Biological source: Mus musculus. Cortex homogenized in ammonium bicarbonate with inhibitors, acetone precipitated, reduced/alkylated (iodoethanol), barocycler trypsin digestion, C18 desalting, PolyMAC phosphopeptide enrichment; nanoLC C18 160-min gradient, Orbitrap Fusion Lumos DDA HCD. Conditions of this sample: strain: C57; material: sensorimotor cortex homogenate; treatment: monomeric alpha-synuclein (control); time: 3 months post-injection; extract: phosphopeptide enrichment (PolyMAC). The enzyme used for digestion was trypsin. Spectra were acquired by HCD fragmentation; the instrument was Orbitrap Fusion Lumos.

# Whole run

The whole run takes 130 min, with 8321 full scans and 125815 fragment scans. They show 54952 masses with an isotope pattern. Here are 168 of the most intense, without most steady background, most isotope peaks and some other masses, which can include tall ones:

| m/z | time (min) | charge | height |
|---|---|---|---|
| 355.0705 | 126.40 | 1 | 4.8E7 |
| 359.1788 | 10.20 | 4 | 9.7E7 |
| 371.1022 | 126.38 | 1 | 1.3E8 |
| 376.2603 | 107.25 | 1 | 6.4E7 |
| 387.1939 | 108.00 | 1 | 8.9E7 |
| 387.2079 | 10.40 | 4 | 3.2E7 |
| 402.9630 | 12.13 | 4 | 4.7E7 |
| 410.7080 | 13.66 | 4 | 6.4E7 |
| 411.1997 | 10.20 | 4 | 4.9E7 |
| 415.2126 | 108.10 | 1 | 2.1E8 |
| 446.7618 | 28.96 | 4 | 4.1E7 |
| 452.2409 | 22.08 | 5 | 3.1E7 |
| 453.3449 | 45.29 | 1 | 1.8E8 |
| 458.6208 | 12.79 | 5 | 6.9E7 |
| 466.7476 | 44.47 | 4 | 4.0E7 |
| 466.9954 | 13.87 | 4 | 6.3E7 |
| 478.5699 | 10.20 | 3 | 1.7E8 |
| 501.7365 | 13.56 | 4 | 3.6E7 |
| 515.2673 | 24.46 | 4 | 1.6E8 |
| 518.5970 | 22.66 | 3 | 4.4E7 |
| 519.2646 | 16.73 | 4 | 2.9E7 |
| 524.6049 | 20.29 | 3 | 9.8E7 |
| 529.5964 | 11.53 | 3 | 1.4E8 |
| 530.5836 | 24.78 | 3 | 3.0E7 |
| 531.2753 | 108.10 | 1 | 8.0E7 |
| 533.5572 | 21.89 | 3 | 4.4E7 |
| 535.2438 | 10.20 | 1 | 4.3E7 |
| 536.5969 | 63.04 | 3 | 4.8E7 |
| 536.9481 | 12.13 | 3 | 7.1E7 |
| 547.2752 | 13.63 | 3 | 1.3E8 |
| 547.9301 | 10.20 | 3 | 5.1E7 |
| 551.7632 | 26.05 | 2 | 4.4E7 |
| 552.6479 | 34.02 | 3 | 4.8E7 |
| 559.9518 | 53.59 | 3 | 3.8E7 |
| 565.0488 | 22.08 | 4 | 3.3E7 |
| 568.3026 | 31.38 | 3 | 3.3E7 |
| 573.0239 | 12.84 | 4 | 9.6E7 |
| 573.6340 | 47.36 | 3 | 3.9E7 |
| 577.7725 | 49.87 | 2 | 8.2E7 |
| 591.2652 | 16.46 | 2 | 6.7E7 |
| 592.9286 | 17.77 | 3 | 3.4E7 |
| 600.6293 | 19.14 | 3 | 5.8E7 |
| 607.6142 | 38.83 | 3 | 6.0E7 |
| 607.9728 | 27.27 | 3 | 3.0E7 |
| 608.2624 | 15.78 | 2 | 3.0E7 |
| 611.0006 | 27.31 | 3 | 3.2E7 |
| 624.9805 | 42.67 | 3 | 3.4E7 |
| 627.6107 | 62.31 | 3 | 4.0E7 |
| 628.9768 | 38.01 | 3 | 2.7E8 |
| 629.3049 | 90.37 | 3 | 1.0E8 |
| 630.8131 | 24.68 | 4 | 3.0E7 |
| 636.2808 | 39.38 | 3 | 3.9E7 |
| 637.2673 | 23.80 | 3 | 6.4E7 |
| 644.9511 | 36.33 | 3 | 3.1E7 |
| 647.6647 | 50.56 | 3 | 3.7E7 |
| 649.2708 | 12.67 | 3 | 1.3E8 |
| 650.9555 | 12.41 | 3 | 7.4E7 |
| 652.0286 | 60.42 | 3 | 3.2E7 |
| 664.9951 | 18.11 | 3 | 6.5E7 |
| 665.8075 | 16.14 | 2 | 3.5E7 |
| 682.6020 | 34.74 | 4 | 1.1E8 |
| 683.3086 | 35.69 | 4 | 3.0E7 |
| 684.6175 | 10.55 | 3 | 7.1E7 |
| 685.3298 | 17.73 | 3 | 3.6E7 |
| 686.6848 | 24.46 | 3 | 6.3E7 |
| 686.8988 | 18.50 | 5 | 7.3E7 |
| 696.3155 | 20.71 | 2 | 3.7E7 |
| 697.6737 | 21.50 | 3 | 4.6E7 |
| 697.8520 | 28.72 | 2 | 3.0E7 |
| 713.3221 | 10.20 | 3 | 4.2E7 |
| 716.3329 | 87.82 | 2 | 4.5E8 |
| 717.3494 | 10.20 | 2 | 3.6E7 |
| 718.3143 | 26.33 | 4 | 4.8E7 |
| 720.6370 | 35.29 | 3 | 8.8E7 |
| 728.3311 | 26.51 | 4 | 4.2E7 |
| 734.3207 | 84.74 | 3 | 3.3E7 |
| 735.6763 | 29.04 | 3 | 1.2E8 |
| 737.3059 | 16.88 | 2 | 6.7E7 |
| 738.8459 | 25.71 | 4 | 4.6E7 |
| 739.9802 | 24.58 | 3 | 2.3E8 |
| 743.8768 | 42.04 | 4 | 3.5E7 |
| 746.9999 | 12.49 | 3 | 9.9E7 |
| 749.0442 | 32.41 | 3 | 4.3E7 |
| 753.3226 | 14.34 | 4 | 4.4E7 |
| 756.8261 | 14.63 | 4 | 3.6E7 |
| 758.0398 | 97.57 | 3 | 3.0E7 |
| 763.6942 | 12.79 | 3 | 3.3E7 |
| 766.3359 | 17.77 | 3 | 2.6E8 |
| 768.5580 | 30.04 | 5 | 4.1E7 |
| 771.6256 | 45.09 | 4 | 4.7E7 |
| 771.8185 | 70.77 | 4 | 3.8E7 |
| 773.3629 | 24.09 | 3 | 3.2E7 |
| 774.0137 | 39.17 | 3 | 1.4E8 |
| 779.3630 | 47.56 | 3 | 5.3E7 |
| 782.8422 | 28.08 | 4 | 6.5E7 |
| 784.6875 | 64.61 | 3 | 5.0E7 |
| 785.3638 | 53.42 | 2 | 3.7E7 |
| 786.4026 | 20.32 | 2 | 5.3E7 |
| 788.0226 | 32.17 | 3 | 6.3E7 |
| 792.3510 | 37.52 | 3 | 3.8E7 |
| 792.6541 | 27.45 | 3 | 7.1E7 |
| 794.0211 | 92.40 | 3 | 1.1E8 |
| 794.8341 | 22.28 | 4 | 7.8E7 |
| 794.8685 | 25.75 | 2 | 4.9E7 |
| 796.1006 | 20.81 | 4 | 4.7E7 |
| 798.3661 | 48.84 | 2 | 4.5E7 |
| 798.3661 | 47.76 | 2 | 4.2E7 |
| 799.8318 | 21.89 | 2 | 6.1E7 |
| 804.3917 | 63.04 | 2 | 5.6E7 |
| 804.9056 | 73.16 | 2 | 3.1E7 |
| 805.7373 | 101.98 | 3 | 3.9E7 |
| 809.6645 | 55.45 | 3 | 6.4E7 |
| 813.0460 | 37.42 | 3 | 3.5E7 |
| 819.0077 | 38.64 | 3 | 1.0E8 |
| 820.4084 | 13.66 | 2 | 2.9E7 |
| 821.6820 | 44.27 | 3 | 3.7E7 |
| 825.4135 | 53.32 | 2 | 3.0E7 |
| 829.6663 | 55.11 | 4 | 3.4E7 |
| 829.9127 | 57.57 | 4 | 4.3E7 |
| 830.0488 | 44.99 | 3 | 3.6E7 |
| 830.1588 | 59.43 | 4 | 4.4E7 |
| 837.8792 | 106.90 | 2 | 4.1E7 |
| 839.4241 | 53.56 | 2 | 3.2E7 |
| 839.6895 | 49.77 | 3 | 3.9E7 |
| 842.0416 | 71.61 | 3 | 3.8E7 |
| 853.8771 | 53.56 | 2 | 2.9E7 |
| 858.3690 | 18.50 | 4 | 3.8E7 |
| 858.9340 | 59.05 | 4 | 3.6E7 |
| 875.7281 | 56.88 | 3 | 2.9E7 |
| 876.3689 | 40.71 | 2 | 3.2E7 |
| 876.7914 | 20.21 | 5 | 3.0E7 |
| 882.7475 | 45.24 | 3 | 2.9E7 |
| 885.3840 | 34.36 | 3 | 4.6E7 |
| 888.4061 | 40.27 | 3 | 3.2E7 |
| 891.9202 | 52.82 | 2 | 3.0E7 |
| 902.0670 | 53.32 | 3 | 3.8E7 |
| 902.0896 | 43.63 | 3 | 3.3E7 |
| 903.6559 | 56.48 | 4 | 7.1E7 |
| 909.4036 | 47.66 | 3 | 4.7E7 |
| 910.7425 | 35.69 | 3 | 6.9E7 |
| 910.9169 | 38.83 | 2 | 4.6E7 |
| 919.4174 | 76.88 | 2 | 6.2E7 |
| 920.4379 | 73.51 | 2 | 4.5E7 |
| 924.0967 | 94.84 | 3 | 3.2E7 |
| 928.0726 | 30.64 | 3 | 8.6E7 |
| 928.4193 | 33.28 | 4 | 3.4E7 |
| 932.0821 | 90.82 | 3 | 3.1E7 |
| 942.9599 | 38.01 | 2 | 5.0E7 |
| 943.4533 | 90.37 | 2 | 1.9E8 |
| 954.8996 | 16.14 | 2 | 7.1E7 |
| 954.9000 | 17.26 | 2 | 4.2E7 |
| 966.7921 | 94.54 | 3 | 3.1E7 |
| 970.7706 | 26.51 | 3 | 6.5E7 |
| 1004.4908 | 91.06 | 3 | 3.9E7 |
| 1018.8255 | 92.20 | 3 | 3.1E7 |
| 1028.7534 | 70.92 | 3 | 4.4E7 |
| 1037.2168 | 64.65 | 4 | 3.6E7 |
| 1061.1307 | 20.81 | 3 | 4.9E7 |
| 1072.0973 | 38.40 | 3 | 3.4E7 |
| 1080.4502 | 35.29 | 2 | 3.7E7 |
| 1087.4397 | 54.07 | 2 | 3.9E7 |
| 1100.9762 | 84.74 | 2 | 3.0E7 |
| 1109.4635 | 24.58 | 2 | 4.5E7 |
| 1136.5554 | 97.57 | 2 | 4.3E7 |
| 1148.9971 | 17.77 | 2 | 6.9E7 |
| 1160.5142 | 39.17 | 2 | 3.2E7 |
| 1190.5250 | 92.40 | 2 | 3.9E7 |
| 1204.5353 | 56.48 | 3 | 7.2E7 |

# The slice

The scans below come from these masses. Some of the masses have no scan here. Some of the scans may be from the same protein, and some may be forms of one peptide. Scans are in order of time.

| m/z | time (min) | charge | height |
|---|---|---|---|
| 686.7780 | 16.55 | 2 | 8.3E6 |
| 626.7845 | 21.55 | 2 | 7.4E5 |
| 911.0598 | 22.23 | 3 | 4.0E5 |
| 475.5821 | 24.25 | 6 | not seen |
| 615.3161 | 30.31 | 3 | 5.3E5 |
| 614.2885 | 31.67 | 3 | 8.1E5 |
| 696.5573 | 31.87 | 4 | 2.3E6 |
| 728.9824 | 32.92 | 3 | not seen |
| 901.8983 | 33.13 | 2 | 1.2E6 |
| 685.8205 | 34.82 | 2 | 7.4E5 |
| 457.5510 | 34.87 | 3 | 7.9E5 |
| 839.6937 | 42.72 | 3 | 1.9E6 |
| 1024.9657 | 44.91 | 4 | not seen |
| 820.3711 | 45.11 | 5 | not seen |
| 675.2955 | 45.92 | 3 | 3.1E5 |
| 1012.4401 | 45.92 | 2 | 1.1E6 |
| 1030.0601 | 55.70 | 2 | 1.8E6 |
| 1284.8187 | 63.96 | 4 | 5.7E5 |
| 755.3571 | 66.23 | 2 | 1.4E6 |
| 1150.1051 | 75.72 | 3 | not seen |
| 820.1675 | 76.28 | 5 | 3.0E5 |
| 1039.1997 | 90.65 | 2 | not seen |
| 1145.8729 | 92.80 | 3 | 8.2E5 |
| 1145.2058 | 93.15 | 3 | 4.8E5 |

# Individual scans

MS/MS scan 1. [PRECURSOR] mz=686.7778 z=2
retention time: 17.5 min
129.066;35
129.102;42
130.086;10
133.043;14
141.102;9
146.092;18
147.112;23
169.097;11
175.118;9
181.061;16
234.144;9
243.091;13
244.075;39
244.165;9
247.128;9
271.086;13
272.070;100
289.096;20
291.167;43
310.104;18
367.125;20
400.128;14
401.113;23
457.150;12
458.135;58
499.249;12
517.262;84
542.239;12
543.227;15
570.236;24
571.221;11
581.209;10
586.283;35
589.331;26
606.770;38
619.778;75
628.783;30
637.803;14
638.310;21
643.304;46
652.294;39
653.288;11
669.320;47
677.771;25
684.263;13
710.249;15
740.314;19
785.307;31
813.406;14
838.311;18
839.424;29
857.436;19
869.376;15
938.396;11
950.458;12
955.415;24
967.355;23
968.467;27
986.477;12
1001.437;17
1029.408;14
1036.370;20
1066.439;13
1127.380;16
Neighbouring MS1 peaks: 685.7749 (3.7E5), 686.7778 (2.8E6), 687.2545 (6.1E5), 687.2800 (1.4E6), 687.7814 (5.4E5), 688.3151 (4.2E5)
Interpreted peaks: y_1-H2O at 129.102 | y_1-NH3 at 130.086 | C(cam) immonium at 133.043 | y_1 at 147.112 | y_2 at 234.144 | b_2-H2O at 271.086 | b_2-NH3 at 272.070 | b_2 at 289.096 | y_3 at 291.167 | b_3-H2O at 400.128 | b_3-NH3 at 401.113 | b_4-H2O at 457.150 | b_4-NH3 at 458.135 | y_5-H2O at 499.249 | y_5 at 517.262 | b_5-H2O at 570.236 | b_5-NH3 at 571.221 | y_6-H3PO4 at 586.283 | prec-H2O^2 at 677.771 | y_6 at 684.263 | y_7 at 785.307 | y_9-H3PO4 at 857.436 | y_9-NH3 at 938.396 | y_9 at 955.415 | y_10-H3PO4 at 986.477 | y_10-H2O at 1066.439
Best candidate: QC[Carbamidomethyl]EGITS[Phospho]PEGSK
Match confidence: very strong, 99%
Not ruled out: nothing close

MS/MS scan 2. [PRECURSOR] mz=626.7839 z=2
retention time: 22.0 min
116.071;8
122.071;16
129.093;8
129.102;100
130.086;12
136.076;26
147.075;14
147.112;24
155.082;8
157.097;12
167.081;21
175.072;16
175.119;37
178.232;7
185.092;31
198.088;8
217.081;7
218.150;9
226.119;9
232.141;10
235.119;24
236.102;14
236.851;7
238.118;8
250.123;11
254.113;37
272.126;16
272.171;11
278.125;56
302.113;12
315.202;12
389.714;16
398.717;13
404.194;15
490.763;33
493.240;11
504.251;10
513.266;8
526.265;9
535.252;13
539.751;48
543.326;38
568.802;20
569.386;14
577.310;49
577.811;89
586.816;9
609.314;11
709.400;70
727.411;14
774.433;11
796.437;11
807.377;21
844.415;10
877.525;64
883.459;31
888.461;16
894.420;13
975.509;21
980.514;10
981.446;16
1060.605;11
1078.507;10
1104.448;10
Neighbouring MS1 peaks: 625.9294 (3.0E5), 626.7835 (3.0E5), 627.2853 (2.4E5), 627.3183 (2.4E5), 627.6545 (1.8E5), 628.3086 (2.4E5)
Interpreted peaks: a_2 at 147.075 | b_2 at 175.072 | y_1 at 175.119 | y_2 at 232.141 | b_3-H2O at 254.113 | b_3 at 272.126 | y_8-H3PO4^2 at 398.717 | y_7^2 at 404.194 | y_10-H3PO4^2 at 490.763 | y_10^2 at 539.751 | y_5 at 543.326 | y_7-H3PO4 at 709.400 | y_8-H3PO4 at 796.437 | y_7 at 807.377 | y_9-H3PO4 at 883.459 | y_8 at 894.420 | y_10-H3PO4 at 980.514 | y_9 at 981.446 | y_10 at 1078.507
Best candidate: SSPSSPS[Phospho]PTLGR
Match confidence: very strong, 98%
Not ruled out: nothing close

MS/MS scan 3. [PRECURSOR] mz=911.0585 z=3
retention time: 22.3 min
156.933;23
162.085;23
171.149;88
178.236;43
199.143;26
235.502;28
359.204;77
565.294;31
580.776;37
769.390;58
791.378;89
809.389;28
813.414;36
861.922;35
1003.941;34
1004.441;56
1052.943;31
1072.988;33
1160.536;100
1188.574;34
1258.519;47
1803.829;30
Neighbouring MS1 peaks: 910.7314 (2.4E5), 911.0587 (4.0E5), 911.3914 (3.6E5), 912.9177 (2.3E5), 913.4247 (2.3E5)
Interpreted peaks: a_2 at 171.149 | b_2 at 199.143 | y_3 at 359.204 | y_11-H3PO4^2 at 580.776 | y_7-H2O at 791.378 | y_7 at 809.389 | y_19-H3PO4^2 at 1003.941 | y_19-H3PO4^2 M+1 at 1004.441 | y_11-H3PO4 at 1160.536 | y_11 at 1258.519
Best candidate: VVN[Deamidated]GPASPSESTSEEPGS[Phospho]QPEHSPSR with an M+1 precursor
Match confidence: very weak, 35%
Not ruled out: VVNGPASPSESTSEEPGSQPEHS[Phospho]PSR with an M+2 precursor (very weak, 20%)

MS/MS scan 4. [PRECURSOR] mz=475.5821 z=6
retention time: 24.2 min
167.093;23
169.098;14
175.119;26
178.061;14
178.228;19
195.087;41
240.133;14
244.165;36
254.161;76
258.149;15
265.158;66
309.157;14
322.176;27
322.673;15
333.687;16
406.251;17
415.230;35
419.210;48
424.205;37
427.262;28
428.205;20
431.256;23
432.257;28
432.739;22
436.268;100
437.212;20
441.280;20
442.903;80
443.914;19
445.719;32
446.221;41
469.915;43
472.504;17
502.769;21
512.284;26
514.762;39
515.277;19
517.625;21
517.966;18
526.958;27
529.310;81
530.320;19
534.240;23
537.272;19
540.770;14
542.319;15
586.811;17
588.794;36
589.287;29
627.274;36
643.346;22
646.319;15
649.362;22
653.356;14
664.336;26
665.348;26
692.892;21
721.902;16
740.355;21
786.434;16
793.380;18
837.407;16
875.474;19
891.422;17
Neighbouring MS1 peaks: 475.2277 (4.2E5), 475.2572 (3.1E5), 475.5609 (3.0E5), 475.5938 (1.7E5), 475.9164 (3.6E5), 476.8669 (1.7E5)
Interpreted peaks: a_2 at 167.093 | y_1 at 175.119 | b_2 at 195.087 | internal PAA at 240.133 | y_5^2 at 265.158 | y_6^2 at 333.687 | y_4-NH3 at 415.230 | y_12^3 at 424.205 | y_4 at 432.257 | y_8^2 at 432.739 | internal QIAK at 441.280 | y_10-H3PO4^2 at 502.769 | y_5-NH3 at 512.284 | b_15^3 at 526.958 | y_5 at 529.310 | y_12-H3PO4^2 at 586.811
Best candidate: GHSAQIAKPIRPGQHPAAS[Phospho]PTHPGTVR
Match confidence: strong, 85%
Not ruled out: nothing close

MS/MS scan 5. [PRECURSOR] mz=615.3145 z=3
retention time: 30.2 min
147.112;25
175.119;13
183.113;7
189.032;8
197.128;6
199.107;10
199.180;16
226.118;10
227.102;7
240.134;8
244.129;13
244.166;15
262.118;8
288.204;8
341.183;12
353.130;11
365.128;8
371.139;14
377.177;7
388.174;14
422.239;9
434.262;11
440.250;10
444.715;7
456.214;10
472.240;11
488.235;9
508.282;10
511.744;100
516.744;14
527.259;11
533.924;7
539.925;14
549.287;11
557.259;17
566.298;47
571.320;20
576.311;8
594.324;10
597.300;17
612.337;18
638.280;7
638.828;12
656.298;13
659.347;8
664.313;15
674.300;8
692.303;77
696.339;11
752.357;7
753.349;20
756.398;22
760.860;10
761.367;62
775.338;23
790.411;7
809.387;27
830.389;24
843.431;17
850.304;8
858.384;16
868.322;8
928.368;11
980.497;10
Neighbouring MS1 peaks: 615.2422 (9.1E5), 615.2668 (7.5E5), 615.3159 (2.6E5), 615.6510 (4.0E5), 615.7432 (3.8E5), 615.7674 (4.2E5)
Interpreted peaks: y_1 at 175.119 | a_2 at 199.180 | y_15^3 at 539.925 | y_12^2 at 638.828 | y_5 at 659.347 | y_13^2 at 696.339 | y_14-NH3^2 at 752.357 | y_6 at 756.398 | y_14^2 at 760.860 | y_15^2 at 809.387 | y_7 at 843.431 | y_8 at 980.497
Best candidate: LIPEDGPAAHSPEQVQR
Match confidence: very strong, 99%
Not ruled out: nothing close

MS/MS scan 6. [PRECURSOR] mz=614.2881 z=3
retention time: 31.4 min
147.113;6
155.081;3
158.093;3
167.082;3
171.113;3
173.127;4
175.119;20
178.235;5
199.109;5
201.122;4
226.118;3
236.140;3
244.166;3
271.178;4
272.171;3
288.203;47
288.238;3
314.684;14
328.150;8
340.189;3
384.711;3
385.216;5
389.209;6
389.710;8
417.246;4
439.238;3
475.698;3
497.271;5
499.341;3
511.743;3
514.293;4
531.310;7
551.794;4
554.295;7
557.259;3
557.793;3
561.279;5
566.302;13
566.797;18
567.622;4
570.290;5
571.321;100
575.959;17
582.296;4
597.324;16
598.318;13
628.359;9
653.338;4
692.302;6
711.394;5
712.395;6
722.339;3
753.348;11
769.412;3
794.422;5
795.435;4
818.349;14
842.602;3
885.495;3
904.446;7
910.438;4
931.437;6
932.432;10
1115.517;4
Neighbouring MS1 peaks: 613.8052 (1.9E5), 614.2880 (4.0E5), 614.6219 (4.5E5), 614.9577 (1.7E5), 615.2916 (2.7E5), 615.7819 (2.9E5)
Interpreted peaks: y_1-NH3 at 158.093 | y_1 at 175.119 | y_5^2 at 314.684 | y_4 at 531.310 | y_5 at 628.359 | y_6-H3PO4 at 711.394 | b_7 at 818.349 | y_7 at 910.438 | b_8 at 931.437 | b_10-H3PO4 at 1115.517
Best candidate: RQEMESGITT[Phospho]PPKMR
Match confidence: moderate, 80%
Not ruled out: RQEMESGIT[Phospho]TPPKMR (very weak, 10%)
These differ only in where the modification sits.

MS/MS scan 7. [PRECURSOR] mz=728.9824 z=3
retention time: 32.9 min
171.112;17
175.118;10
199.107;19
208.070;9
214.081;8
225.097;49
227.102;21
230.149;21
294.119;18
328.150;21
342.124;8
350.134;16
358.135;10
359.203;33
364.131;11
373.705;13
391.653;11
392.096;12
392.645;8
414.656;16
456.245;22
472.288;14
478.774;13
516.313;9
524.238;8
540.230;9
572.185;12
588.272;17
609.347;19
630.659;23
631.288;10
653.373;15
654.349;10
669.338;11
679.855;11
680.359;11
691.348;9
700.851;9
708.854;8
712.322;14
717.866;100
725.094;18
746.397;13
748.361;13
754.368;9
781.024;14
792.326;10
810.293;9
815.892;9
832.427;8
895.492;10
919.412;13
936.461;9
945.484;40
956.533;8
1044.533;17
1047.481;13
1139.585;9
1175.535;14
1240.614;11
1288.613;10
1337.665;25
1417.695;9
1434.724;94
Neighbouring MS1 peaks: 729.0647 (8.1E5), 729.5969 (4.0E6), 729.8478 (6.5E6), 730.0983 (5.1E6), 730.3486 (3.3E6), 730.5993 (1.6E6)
Interpreted peaks: none
Best candidate: unknown

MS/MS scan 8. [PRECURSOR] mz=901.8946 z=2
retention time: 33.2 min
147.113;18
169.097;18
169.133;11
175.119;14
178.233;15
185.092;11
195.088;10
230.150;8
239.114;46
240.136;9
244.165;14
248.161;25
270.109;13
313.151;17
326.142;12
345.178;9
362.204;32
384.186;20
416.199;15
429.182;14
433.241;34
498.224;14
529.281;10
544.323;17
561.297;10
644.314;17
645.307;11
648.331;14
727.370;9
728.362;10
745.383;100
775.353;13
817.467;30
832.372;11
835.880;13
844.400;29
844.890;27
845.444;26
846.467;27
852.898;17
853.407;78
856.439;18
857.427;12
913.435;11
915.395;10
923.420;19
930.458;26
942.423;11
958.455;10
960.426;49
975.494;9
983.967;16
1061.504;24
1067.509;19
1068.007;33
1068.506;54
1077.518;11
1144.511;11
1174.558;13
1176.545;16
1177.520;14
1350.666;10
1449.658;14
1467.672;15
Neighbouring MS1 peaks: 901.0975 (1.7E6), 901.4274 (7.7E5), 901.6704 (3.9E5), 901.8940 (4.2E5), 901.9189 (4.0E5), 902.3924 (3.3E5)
Interpreted peaks: y_1 at 147.113 | y_2-H2O at 230.150 | y_2 at 248.161 | internal QPS at 313.151 | y_3-NH3 at 345.178 | y_3 at 362.204 | internal PSQA at 384.186 | b_4-H3PO4 at 416.199 | y_4 at 433.241 | b_5-H3PO4 at 529.281 | y_5 at 561.297 | b_6-H3PO4 at 644.314 | y_12^2 at 645.307 | y_6 at 648.331 | y_7-H2O at 727.370 | y_7-NH3 at 728.362 | y_7 at 745.383 | b_7-H3PO4 at 775.353 | b_8-H3PO4 at 832.372 | prec-H3PO4^2 at 852.898 | y_9-NH3 at 913.435 | y_9 at 930.458 | b_9-H3PO4 at 960.426 | y_10 at 1061.504 | b_11-H3PO4 at 1144.511
Best candidate: KSMS[Phospho]LDMGQPSQANTK
Match confidence: weak, 55%
Not ruled out: KS[Phospho]MSLDMGQPSQANTK (weak, 45%)
These differ only in where the modification sits.

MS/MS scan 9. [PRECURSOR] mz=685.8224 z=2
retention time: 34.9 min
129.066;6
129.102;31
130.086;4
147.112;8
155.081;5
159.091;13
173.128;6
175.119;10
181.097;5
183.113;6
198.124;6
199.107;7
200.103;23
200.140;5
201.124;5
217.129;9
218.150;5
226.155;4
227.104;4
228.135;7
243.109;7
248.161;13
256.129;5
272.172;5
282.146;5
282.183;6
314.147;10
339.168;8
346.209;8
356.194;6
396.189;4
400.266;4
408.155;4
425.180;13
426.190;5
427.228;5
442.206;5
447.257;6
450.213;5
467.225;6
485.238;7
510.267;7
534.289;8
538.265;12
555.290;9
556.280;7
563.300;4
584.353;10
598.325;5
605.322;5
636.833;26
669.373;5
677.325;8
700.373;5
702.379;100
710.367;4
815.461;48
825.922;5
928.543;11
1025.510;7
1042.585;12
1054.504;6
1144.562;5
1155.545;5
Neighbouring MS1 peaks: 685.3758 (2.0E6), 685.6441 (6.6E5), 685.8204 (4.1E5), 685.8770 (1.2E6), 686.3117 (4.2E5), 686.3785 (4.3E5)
Interpreted peaks: y_1-H2O at 129.102 | y_1-NH3 at 130.086 | y_1 at 147.112 | b_2-H3PO4 at 198.124 | y_2 at 248.161 | y_4 at 450.213 | y_9^2 at 538.265 | y_5 at 563.300 | prec-H3PO4^2 at 636.833 | b_6-H3PO4 at 710.367 | b_9-H3PO4 at 1025.510 | y_10-H3PO4 at 1144.562
Best candidate: KS[Phospho]FDHLISDTK
Match confidence: very strong, 99%
Not ruled out: nothing close
Looks chimeric with: GAAQNIIPASTGAAK/2 at m/z 685.38, with b_2 at 129.066 | b_3 at 200.103 | y_2 at 218.150 | y_4 at 346.209 | b_5 at 442.206 | y_5 at 447.257 | y_6 at 534.289 | b_6 at 555.290 | y_7 at 605.322 | y_8 at 702.379 | y_9 at 815.461 | y_10 at 928.543 | y_11 at 1042.585

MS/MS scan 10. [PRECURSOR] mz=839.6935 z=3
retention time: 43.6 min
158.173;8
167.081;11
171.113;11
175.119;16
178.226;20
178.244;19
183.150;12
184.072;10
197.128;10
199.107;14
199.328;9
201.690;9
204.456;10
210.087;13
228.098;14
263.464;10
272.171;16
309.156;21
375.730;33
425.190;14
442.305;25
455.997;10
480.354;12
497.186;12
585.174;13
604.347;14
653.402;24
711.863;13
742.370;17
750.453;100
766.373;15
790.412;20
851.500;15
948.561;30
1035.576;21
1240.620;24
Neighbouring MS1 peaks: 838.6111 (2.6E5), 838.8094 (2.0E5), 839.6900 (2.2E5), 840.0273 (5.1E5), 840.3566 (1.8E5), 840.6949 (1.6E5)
Interpreted peaks: internal PT-CO at 171.113 | b_2-H3PO4 at 184.072 | internal PV at 197.128 | internal PT at 199.107 | internal PPN at 309.156 | y_7^2 at 375.730 | y_4 at 442.305 | internal PPNPVV at 604.347 | y_6 at 653.402 | y_7 at 750.453 | y_8 at 851.500 | y_9 at 948.561 | y_10 at 1035.576
Best candidate: S[Phospho]NSQC[Carbamidomethyl]DSHDEEISPTPPNPVVK
Match confidence: moderate, 65%
Not ruled out: SNS[Phospho]QC[Carbamidomethyl]DSHDEEISPTPPNPVVK (very weak, 10%); SNSQC[Carbamidomethyl]DS[Phospho]HDEEISPTPPNPVVK (very weak, 10%)
These differ only in where the modification sits.

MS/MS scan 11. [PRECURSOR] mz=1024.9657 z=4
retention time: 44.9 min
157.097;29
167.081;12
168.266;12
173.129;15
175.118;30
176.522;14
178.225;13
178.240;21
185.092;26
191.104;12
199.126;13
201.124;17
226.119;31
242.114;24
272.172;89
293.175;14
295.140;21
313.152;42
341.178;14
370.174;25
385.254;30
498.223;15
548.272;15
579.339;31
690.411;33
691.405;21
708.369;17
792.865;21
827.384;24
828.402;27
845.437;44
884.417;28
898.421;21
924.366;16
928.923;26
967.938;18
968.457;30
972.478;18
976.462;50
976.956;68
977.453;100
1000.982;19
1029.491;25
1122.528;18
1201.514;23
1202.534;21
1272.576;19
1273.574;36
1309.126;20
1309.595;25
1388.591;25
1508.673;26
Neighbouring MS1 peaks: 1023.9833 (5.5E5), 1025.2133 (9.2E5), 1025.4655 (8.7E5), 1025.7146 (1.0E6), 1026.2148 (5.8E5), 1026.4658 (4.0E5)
Interpreted peaks: a_2 at 157.097 | b_2-H2O at 167.081 | y_1 at 175.118 | b_2 at 185.092 | internal PGA at 226.119 | b_3 at 242.114 | y_2 at 272.172 | b_4-H2O at 295.140 | b_4 at 313.152 | internal PSQG at 370.174 | y_3 at 385.254 | y_5 at 579.339 | y_6 at 708.369 | b_9 at 827.384 | y_7-NH3 at 828.402 | y_7 at 845.437 | y_17-H3PO4^2 at 884.417 | b_10 at 898.421 | y_19-H3PO4^2 at 976.462 | y_19-H3PO4^2 M+1 at 976.956 | y_19-H3PO4^2 M+2 at 977.453 | y_9-H3PO4 at 1029.491 | y_11-H3PO4 at 1201.514 | y_12-H3PO4 at 1272.576
Best candidate: SPGASGQLEASSPSQGSVEYKPSPSPVDAGDS[Phospho]DHEGHIPR
Match confidence: weak, 60%
Not ruled out: SPGASGQLEASSPSQGSVEYKPSPS[Phospho]PVDAGDSDHEGHIPR (very weak, 20%); SPGASGQLEASSPSQGSVEYKPS[Phospho]PSPVDAGDSDHEGHIPR (very weak, 10%)
These differ only in where the modification sits.

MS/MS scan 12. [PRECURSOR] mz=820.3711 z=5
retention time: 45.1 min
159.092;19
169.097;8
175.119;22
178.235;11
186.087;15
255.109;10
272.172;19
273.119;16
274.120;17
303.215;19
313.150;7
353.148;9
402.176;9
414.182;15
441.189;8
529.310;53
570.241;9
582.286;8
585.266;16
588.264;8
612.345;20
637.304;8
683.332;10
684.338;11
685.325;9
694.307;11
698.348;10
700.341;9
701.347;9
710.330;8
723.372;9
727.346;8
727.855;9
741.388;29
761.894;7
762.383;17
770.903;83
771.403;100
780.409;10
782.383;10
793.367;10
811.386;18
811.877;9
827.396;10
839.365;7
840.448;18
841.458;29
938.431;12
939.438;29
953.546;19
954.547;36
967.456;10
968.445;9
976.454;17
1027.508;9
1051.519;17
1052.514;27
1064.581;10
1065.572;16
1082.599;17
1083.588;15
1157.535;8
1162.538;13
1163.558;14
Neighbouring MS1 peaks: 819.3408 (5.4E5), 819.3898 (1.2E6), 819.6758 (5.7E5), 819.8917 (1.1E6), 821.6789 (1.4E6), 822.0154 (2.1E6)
Interpreted peaks: y_1 at 175.119 | y_2 at 272.172 | b_4 at 313.150 | b_7 at 585.266 | y_13-H2O^2 at 694.307 | b_8 at 698.348 | b_9 at 827.396 | b_11-H2O at 967.456 | b_11-NH3 at 968.445 | y_19-H3PO4^2 at 976.454 | y_10 at 1162.538
Best candidate: SPGASGQLEASSPSQGSVEYKPS[Phospho]PSPVDAGDSDHEGHIPR with an M+1 precursor
Match confidence: very weak, 25%
Not ruled out: SPGASGQLEASSPSQGSVEYKPSPS[Phospho]PVDAGDSDHEGHIPR with an M+1 precursor (very weak, 15%); SPGASGQLEASSPSQGSVEYKPSPSPVDAGDS[Phospho]DHEGHIPR with an M+1 precursor (very weak, 10%)
These differ only in where the modification sits.

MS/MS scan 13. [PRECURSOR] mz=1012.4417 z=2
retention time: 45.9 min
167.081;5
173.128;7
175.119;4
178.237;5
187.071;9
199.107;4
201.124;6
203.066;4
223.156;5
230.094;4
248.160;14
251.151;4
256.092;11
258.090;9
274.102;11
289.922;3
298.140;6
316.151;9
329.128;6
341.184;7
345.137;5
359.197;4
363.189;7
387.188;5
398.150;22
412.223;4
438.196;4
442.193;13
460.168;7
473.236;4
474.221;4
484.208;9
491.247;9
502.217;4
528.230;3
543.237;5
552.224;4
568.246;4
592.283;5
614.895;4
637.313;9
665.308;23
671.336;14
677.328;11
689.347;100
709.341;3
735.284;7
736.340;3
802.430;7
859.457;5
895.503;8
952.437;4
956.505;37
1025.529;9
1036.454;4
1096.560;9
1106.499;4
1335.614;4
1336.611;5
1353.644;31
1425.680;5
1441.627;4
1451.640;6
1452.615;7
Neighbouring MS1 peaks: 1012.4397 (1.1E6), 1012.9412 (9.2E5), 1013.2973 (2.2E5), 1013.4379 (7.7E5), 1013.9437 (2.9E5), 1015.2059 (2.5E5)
Interpreted peaks: internal SL-CO at 173.128 | b_2 at 187.071 | internal PT at 199.107 | internal SL at 201.124 | internal DS at 203.066 | internal PC[Carbamidomethyl]-CO at 230.094 | y_2 at 248.160 | b_3-H2O at 256.092 | internal PC[Carbamidomethyl] at 258.090 | b_3 at 274.102 | internal DSL-H2O at 298.140 | internal DSL at 316.151 | internal APC[Carbamidomethyl] at 329.128 | y_3 at 363.189 | b_4 at 387.188 | internal PTQD at 442.193 | y_4-H2O at 473.236 | y_4-NH3 at 474.221 | b_5-H2O at 484.208 | y_4 at 491.247 | b_5 at 502.217 | y_5 at 592.283 | y_6-H2O at 671.336 | y_13-H3PO4^2 at 677.328 | y_6 at 689.347 | y_7 at 802.430 | y_8 at 859.457 | y_9 at 956.505 | y_10-H3PO4 at 1025.529 | y_11-H3PO4 at 1096.560 | y_10-NH3 at 1106.499 | y_13-H3PO4 at 1353.644 | y_13 at 1451.640
Best candidate: ADSLDAPC[Carbamidomethyl]AS[Phospho]PGLPTQDTK
Match confidence: very strong, 99%
Not ruled out: nothing close

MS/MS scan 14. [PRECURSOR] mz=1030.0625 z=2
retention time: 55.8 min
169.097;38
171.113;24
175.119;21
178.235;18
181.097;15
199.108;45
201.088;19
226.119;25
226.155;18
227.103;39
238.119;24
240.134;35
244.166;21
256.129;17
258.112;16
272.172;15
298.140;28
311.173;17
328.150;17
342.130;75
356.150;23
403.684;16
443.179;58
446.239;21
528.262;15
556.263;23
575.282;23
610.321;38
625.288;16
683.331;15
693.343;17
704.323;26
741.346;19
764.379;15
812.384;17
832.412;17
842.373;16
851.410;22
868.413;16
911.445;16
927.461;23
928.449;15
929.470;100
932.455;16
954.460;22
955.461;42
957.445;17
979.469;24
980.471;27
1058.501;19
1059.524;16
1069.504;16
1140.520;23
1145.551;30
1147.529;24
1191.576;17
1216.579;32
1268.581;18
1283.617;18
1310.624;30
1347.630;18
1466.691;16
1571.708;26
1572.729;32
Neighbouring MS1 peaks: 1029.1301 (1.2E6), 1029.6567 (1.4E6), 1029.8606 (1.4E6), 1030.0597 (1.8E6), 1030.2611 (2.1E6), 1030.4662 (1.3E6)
Interpreted peaks: y_1 at 175.119 | a_3 at 256.129
Best candidate: DPAAAPATGNKNAHLVSLRR
Match confidence: weak, 60%
Not ruled out: nothing close

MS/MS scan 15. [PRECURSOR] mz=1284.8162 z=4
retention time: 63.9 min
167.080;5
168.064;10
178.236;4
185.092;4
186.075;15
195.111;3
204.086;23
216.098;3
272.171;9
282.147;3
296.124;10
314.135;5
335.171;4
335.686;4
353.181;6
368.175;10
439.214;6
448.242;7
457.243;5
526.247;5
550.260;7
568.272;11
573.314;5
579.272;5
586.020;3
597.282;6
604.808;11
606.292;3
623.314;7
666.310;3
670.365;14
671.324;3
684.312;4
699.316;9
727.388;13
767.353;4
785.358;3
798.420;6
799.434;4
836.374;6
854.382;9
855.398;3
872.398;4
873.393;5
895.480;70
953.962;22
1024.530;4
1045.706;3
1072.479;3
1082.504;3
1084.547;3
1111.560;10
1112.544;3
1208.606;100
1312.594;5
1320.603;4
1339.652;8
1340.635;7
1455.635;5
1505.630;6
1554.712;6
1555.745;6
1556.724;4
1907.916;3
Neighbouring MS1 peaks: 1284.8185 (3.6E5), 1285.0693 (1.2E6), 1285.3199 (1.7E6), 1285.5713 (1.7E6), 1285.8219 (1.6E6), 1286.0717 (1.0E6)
Interpreted peaks: none
Best candidate: unidentified

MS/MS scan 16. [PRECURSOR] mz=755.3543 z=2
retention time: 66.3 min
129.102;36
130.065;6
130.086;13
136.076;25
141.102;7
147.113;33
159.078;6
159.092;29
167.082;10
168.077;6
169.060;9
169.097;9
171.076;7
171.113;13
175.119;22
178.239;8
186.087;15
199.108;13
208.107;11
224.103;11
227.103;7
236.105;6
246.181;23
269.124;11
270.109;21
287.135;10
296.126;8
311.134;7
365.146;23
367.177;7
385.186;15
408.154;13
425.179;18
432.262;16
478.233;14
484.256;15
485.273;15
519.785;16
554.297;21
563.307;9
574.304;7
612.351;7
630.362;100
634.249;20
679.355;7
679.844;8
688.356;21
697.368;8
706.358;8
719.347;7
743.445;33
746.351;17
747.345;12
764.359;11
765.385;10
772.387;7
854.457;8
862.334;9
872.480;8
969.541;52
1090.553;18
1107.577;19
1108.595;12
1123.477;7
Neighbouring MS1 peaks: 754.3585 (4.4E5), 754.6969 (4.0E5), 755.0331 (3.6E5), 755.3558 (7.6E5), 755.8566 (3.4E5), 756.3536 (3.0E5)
Interpreted peaks: y_1-H2O at 129.102 | y_1-NH3 at 130.086 | y_1 at 147.113 | internal GT at 159.078 | W immonium at 159.092 | b_2-H2O at 168.077 | b_2-NH3 at 169.060 | internal PT-CO at 171.113 | b_2 at 186.087 | internal PT at 199.108 | internal PE at 227.103 | y_2 at 246.181 | b_3-H2O at 269.124 | b_3-NH3 at 270.109 | b_3 at 287.135 | internal PTW-H2O at 367.177 | internal PTW at 385.186 | y_3 at 432.262 | internal PTWV at 484.256 | y_8^2 at 485.273 | y_9-H3PO4^2 at 519.785 | y_5-H2O at 612.351 | y_5 at 630.362 | prec-H3PO4^2 at 706.358 | y_6 at 743.445 | prec-H2O^2 at 746.351 | b_8-H2O at 862.334 | y_7 at 872.480 | y_8 at 969.541
Best candidate: QGTSS[Phospho]PELPTWVK
Match confidence: strong, 95%
Not ruled out: nothing close

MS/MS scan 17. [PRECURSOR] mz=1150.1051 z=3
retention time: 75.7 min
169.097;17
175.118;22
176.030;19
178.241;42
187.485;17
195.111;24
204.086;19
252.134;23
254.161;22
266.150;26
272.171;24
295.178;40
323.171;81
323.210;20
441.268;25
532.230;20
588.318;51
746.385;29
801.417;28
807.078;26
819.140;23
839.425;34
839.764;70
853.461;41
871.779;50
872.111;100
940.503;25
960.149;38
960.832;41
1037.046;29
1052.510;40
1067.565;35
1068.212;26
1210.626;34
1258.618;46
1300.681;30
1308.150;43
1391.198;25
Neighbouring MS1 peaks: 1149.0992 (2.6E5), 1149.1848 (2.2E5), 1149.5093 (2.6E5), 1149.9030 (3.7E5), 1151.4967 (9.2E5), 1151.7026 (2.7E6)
Interpreted peaks: none
Best candidate: not identified

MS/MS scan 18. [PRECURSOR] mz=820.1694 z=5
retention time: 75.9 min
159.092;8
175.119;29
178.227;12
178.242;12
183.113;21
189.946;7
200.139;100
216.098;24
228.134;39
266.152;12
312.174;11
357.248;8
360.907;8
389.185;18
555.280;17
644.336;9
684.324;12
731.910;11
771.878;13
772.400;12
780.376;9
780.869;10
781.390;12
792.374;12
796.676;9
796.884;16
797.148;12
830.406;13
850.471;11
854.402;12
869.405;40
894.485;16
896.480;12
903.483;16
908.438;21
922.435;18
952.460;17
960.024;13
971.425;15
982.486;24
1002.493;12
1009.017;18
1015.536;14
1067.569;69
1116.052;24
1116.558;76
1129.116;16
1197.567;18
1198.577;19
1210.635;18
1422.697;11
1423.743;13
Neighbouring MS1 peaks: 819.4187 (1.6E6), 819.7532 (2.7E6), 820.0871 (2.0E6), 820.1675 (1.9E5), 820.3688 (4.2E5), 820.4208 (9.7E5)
Interpreted peaks: W immonium at 159.092 | y_1 at 175.119 | y_2 at 312.174 | y_4 at 555.280 | y_5 at 684.324 | b_14-H3PO4^2 at 780.376 | y_7 at 869.405 | y_8 at 982.486 | y_10 at 1197.567 | y_10 M+1 at 1198.577
Best candidate: S[Phospho]ASQDRLEDVTTHHPWPC[Carbamidomethyl]STSQDALSQLGQEGWHR
Match confidence: very weak, 35%
Not ruled out: SAS[Phospho]QDRLEDVTTHHPWPC[Carbamidomethyl]STSQDALSQLGQEGWHR (very weak, 15%)
These differ only in where the modification sits.

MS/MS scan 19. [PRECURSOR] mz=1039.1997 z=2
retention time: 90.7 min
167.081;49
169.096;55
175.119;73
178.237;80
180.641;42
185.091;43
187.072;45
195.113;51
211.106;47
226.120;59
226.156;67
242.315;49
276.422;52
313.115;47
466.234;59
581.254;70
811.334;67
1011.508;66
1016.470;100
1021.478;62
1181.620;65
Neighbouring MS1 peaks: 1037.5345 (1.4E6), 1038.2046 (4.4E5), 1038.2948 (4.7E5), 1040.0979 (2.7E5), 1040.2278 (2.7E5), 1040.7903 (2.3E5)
Interpreted peaks: none
Best candidate: unidentified

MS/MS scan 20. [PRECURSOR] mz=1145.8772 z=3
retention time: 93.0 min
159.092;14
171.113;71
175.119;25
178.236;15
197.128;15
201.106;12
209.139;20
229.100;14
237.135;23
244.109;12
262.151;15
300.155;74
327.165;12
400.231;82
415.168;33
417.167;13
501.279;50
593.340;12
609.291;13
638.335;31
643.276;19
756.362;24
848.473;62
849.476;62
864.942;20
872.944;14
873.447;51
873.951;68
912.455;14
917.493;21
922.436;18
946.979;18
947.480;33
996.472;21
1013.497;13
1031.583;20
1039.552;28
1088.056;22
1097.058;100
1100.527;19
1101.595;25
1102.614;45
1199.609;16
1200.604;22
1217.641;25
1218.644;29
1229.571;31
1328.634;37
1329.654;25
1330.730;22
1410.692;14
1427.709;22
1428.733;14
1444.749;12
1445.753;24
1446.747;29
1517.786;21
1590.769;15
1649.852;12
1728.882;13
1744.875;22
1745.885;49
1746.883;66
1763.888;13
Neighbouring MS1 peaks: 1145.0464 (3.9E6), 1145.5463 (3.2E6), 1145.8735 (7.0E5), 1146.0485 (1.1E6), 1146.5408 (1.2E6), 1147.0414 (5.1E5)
Interpreted peaks: none
Best candidate: no peptide assigned

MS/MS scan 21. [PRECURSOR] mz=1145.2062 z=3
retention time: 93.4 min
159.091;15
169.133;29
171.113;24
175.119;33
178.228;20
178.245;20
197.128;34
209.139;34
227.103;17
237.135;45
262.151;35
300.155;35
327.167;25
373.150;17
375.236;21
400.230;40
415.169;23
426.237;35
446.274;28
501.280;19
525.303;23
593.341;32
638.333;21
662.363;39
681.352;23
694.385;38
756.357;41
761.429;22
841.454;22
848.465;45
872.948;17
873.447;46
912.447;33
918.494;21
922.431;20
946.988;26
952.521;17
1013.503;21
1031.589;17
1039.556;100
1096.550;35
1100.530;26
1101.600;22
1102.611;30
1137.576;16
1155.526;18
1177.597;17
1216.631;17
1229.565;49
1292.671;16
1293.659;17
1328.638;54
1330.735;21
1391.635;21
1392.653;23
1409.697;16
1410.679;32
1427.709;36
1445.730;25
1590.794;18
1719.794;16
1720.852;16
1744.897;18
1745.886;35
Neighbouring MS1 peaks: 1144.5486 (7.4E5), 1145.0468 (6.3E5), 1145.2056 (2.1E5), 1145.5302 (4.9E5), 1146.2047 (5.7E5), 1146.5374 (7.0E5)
Interpreted peaks: y_1 at 175.119 | a_2 at 209.139 | b_2 at 237.135 | y_2 at 262.151 | internal PASA at 327.167 | y_3 at 375.236 | internal PASAV at 426.237 | y_4 at 446.274 | internal PASAVV at 525.303 | y_5 at 593.341 | b_7 at 662.363 | y_6 at 694.385 | b_8 at 761.429 | y_7 at 841.454 | b_9 at 848.465 | y_9 at 1039.556 | b_12 at 1137.576 | y_12-H3PO4 at 1292.671 | b_15-NH3 at 1392.653 | b_15 at 1409.697
Best candidate: HVPASAVVSSAMNSAPVLGTS[Phospho]PSS[Phospho]PTFTFALSR
Match confidence: weak, 55%
Not ruled out: HVPASAVVSSAMNSAPVLGTS[Phospho]PS[Phospho]SPTFTFALSR (very weak, 10%); HVPASAVVSSAMNSAPVLGT[Phospho]SPSS[Phospho]PTFTFALSR (very weak, 10%)
These differ only in where the modification sits.
Looks chimeric with: WGEAGAEYVVESTGVFTTMEK/2 at m/z 1146.03, with b_3 at 373.150 | y_6 at 756.357 | y_8 at 912.447 | y_9 at 1013.503 | y_10 at 1100.530 | y_12 at 1328.638 | y_13 at 1427.709

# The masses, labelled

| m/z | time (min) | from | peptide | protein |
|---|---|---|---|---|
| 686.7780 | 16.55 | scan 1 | QC[Carbamidomethyl]EGITS[Phospho]PEGSK | Ppme1 |
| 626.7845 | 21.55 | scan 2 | SSPSSPS[Phospho]PTLGR | Tmem245 |
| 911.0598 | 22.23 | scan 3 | VVN[Deamidated]GPASPSESTSEEPGS[Phospho]QPEHSPSR with an M+1 precursor (only a guess) | Kndc1, if the peptide is right |
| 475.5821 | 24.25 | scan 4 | GHSAQIAKPIRPGQHPAAS[Phospho]PTHPGTVR | Kif5b |
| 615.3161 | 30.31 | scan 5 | LIPEDGPAAHSPEQVQR | Ogdhl |
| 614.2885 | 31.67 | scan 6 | RQEMESGITT[Phospho]PPKMR (site uncertain) | Nf1 |
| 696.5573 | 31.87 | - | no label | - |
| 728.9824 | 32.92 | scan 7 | no label | - |
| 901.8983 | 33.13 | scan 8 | KSMS[Phospho]LDMGQPSQANTK (site uncertain) | Nf1 |
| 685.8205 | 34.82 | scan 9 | KS[Phospho]FDHLISDTK | Nf1 |
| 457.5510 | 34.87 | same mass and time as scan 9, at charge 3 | KS[Phospho]FDHLISDTK | Nf1 |
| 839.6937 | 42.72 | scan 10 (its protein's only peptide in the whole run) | S[Phospho]NSQC[Carbamidomethyl]DSHDEEISPTPPNPVVK (site uncertain) | Prkar1b (rests on one peptide) |
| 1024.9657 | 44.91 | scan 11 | SPGASGQLEASSPSQGSVEYKPSPSPVDAGDS[Phospho]DHEGHIPR (site uncertain) | Kndc1 |
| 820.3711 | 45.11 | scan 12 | SPGASGQLEASSPSQGSVEYKPS[Phospho]PSPVDAGDSDHEGHIPR with an M+1 precursor (only a guess) | Kndc1, if the peptide is right |
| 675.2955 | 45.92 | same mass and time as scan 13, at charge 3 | ADSLDAPC[Carbamidomethyl]AS[Phospho]PGLPTQDTK | Znf365 |
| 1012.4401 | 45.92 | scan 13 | ADSLDAPC[Carbamidomethyl]AS[Phospho]PGLPTQDTK | Znf365 |
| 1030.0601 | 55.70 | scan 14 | DPAAAPATGNKNAHLVSLRR (uncertain) | Ogdhl, if the peptide is right |
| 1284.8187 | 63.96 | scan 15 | no label | - |
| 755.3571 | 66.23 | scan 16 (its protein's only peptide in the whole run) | QGTSS[Phospho]PELPTWVK | Palm3 (rests on one peptide) |
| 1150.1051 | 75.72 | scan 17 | no label | - |
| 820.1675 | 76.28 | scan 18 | S[Phospho]ASQDRLEDVTTHHPWPC[Carbamidomethyl]STSQDALSQLGQEGWHR (only a guess) | Arhgap23, if the peptide is right |
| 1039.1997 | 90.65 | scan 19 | no label | - |
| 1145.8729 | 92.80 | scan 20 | no label | - |
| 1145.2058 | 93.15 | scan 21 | HVPASAVVSSAMNSAPVLGTS[Phospho]PSS[Phospho]PTFTFALSR (uncertain) | Arhgap23, if the peptide is right |

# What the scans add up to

- Scans 6, 8 and 9: 3 peptides of Neurofibromin (Nf1, Q04690). These scans cover residues 2522-2537, 2544-2554 and 2558-2572 of its 2841 residues.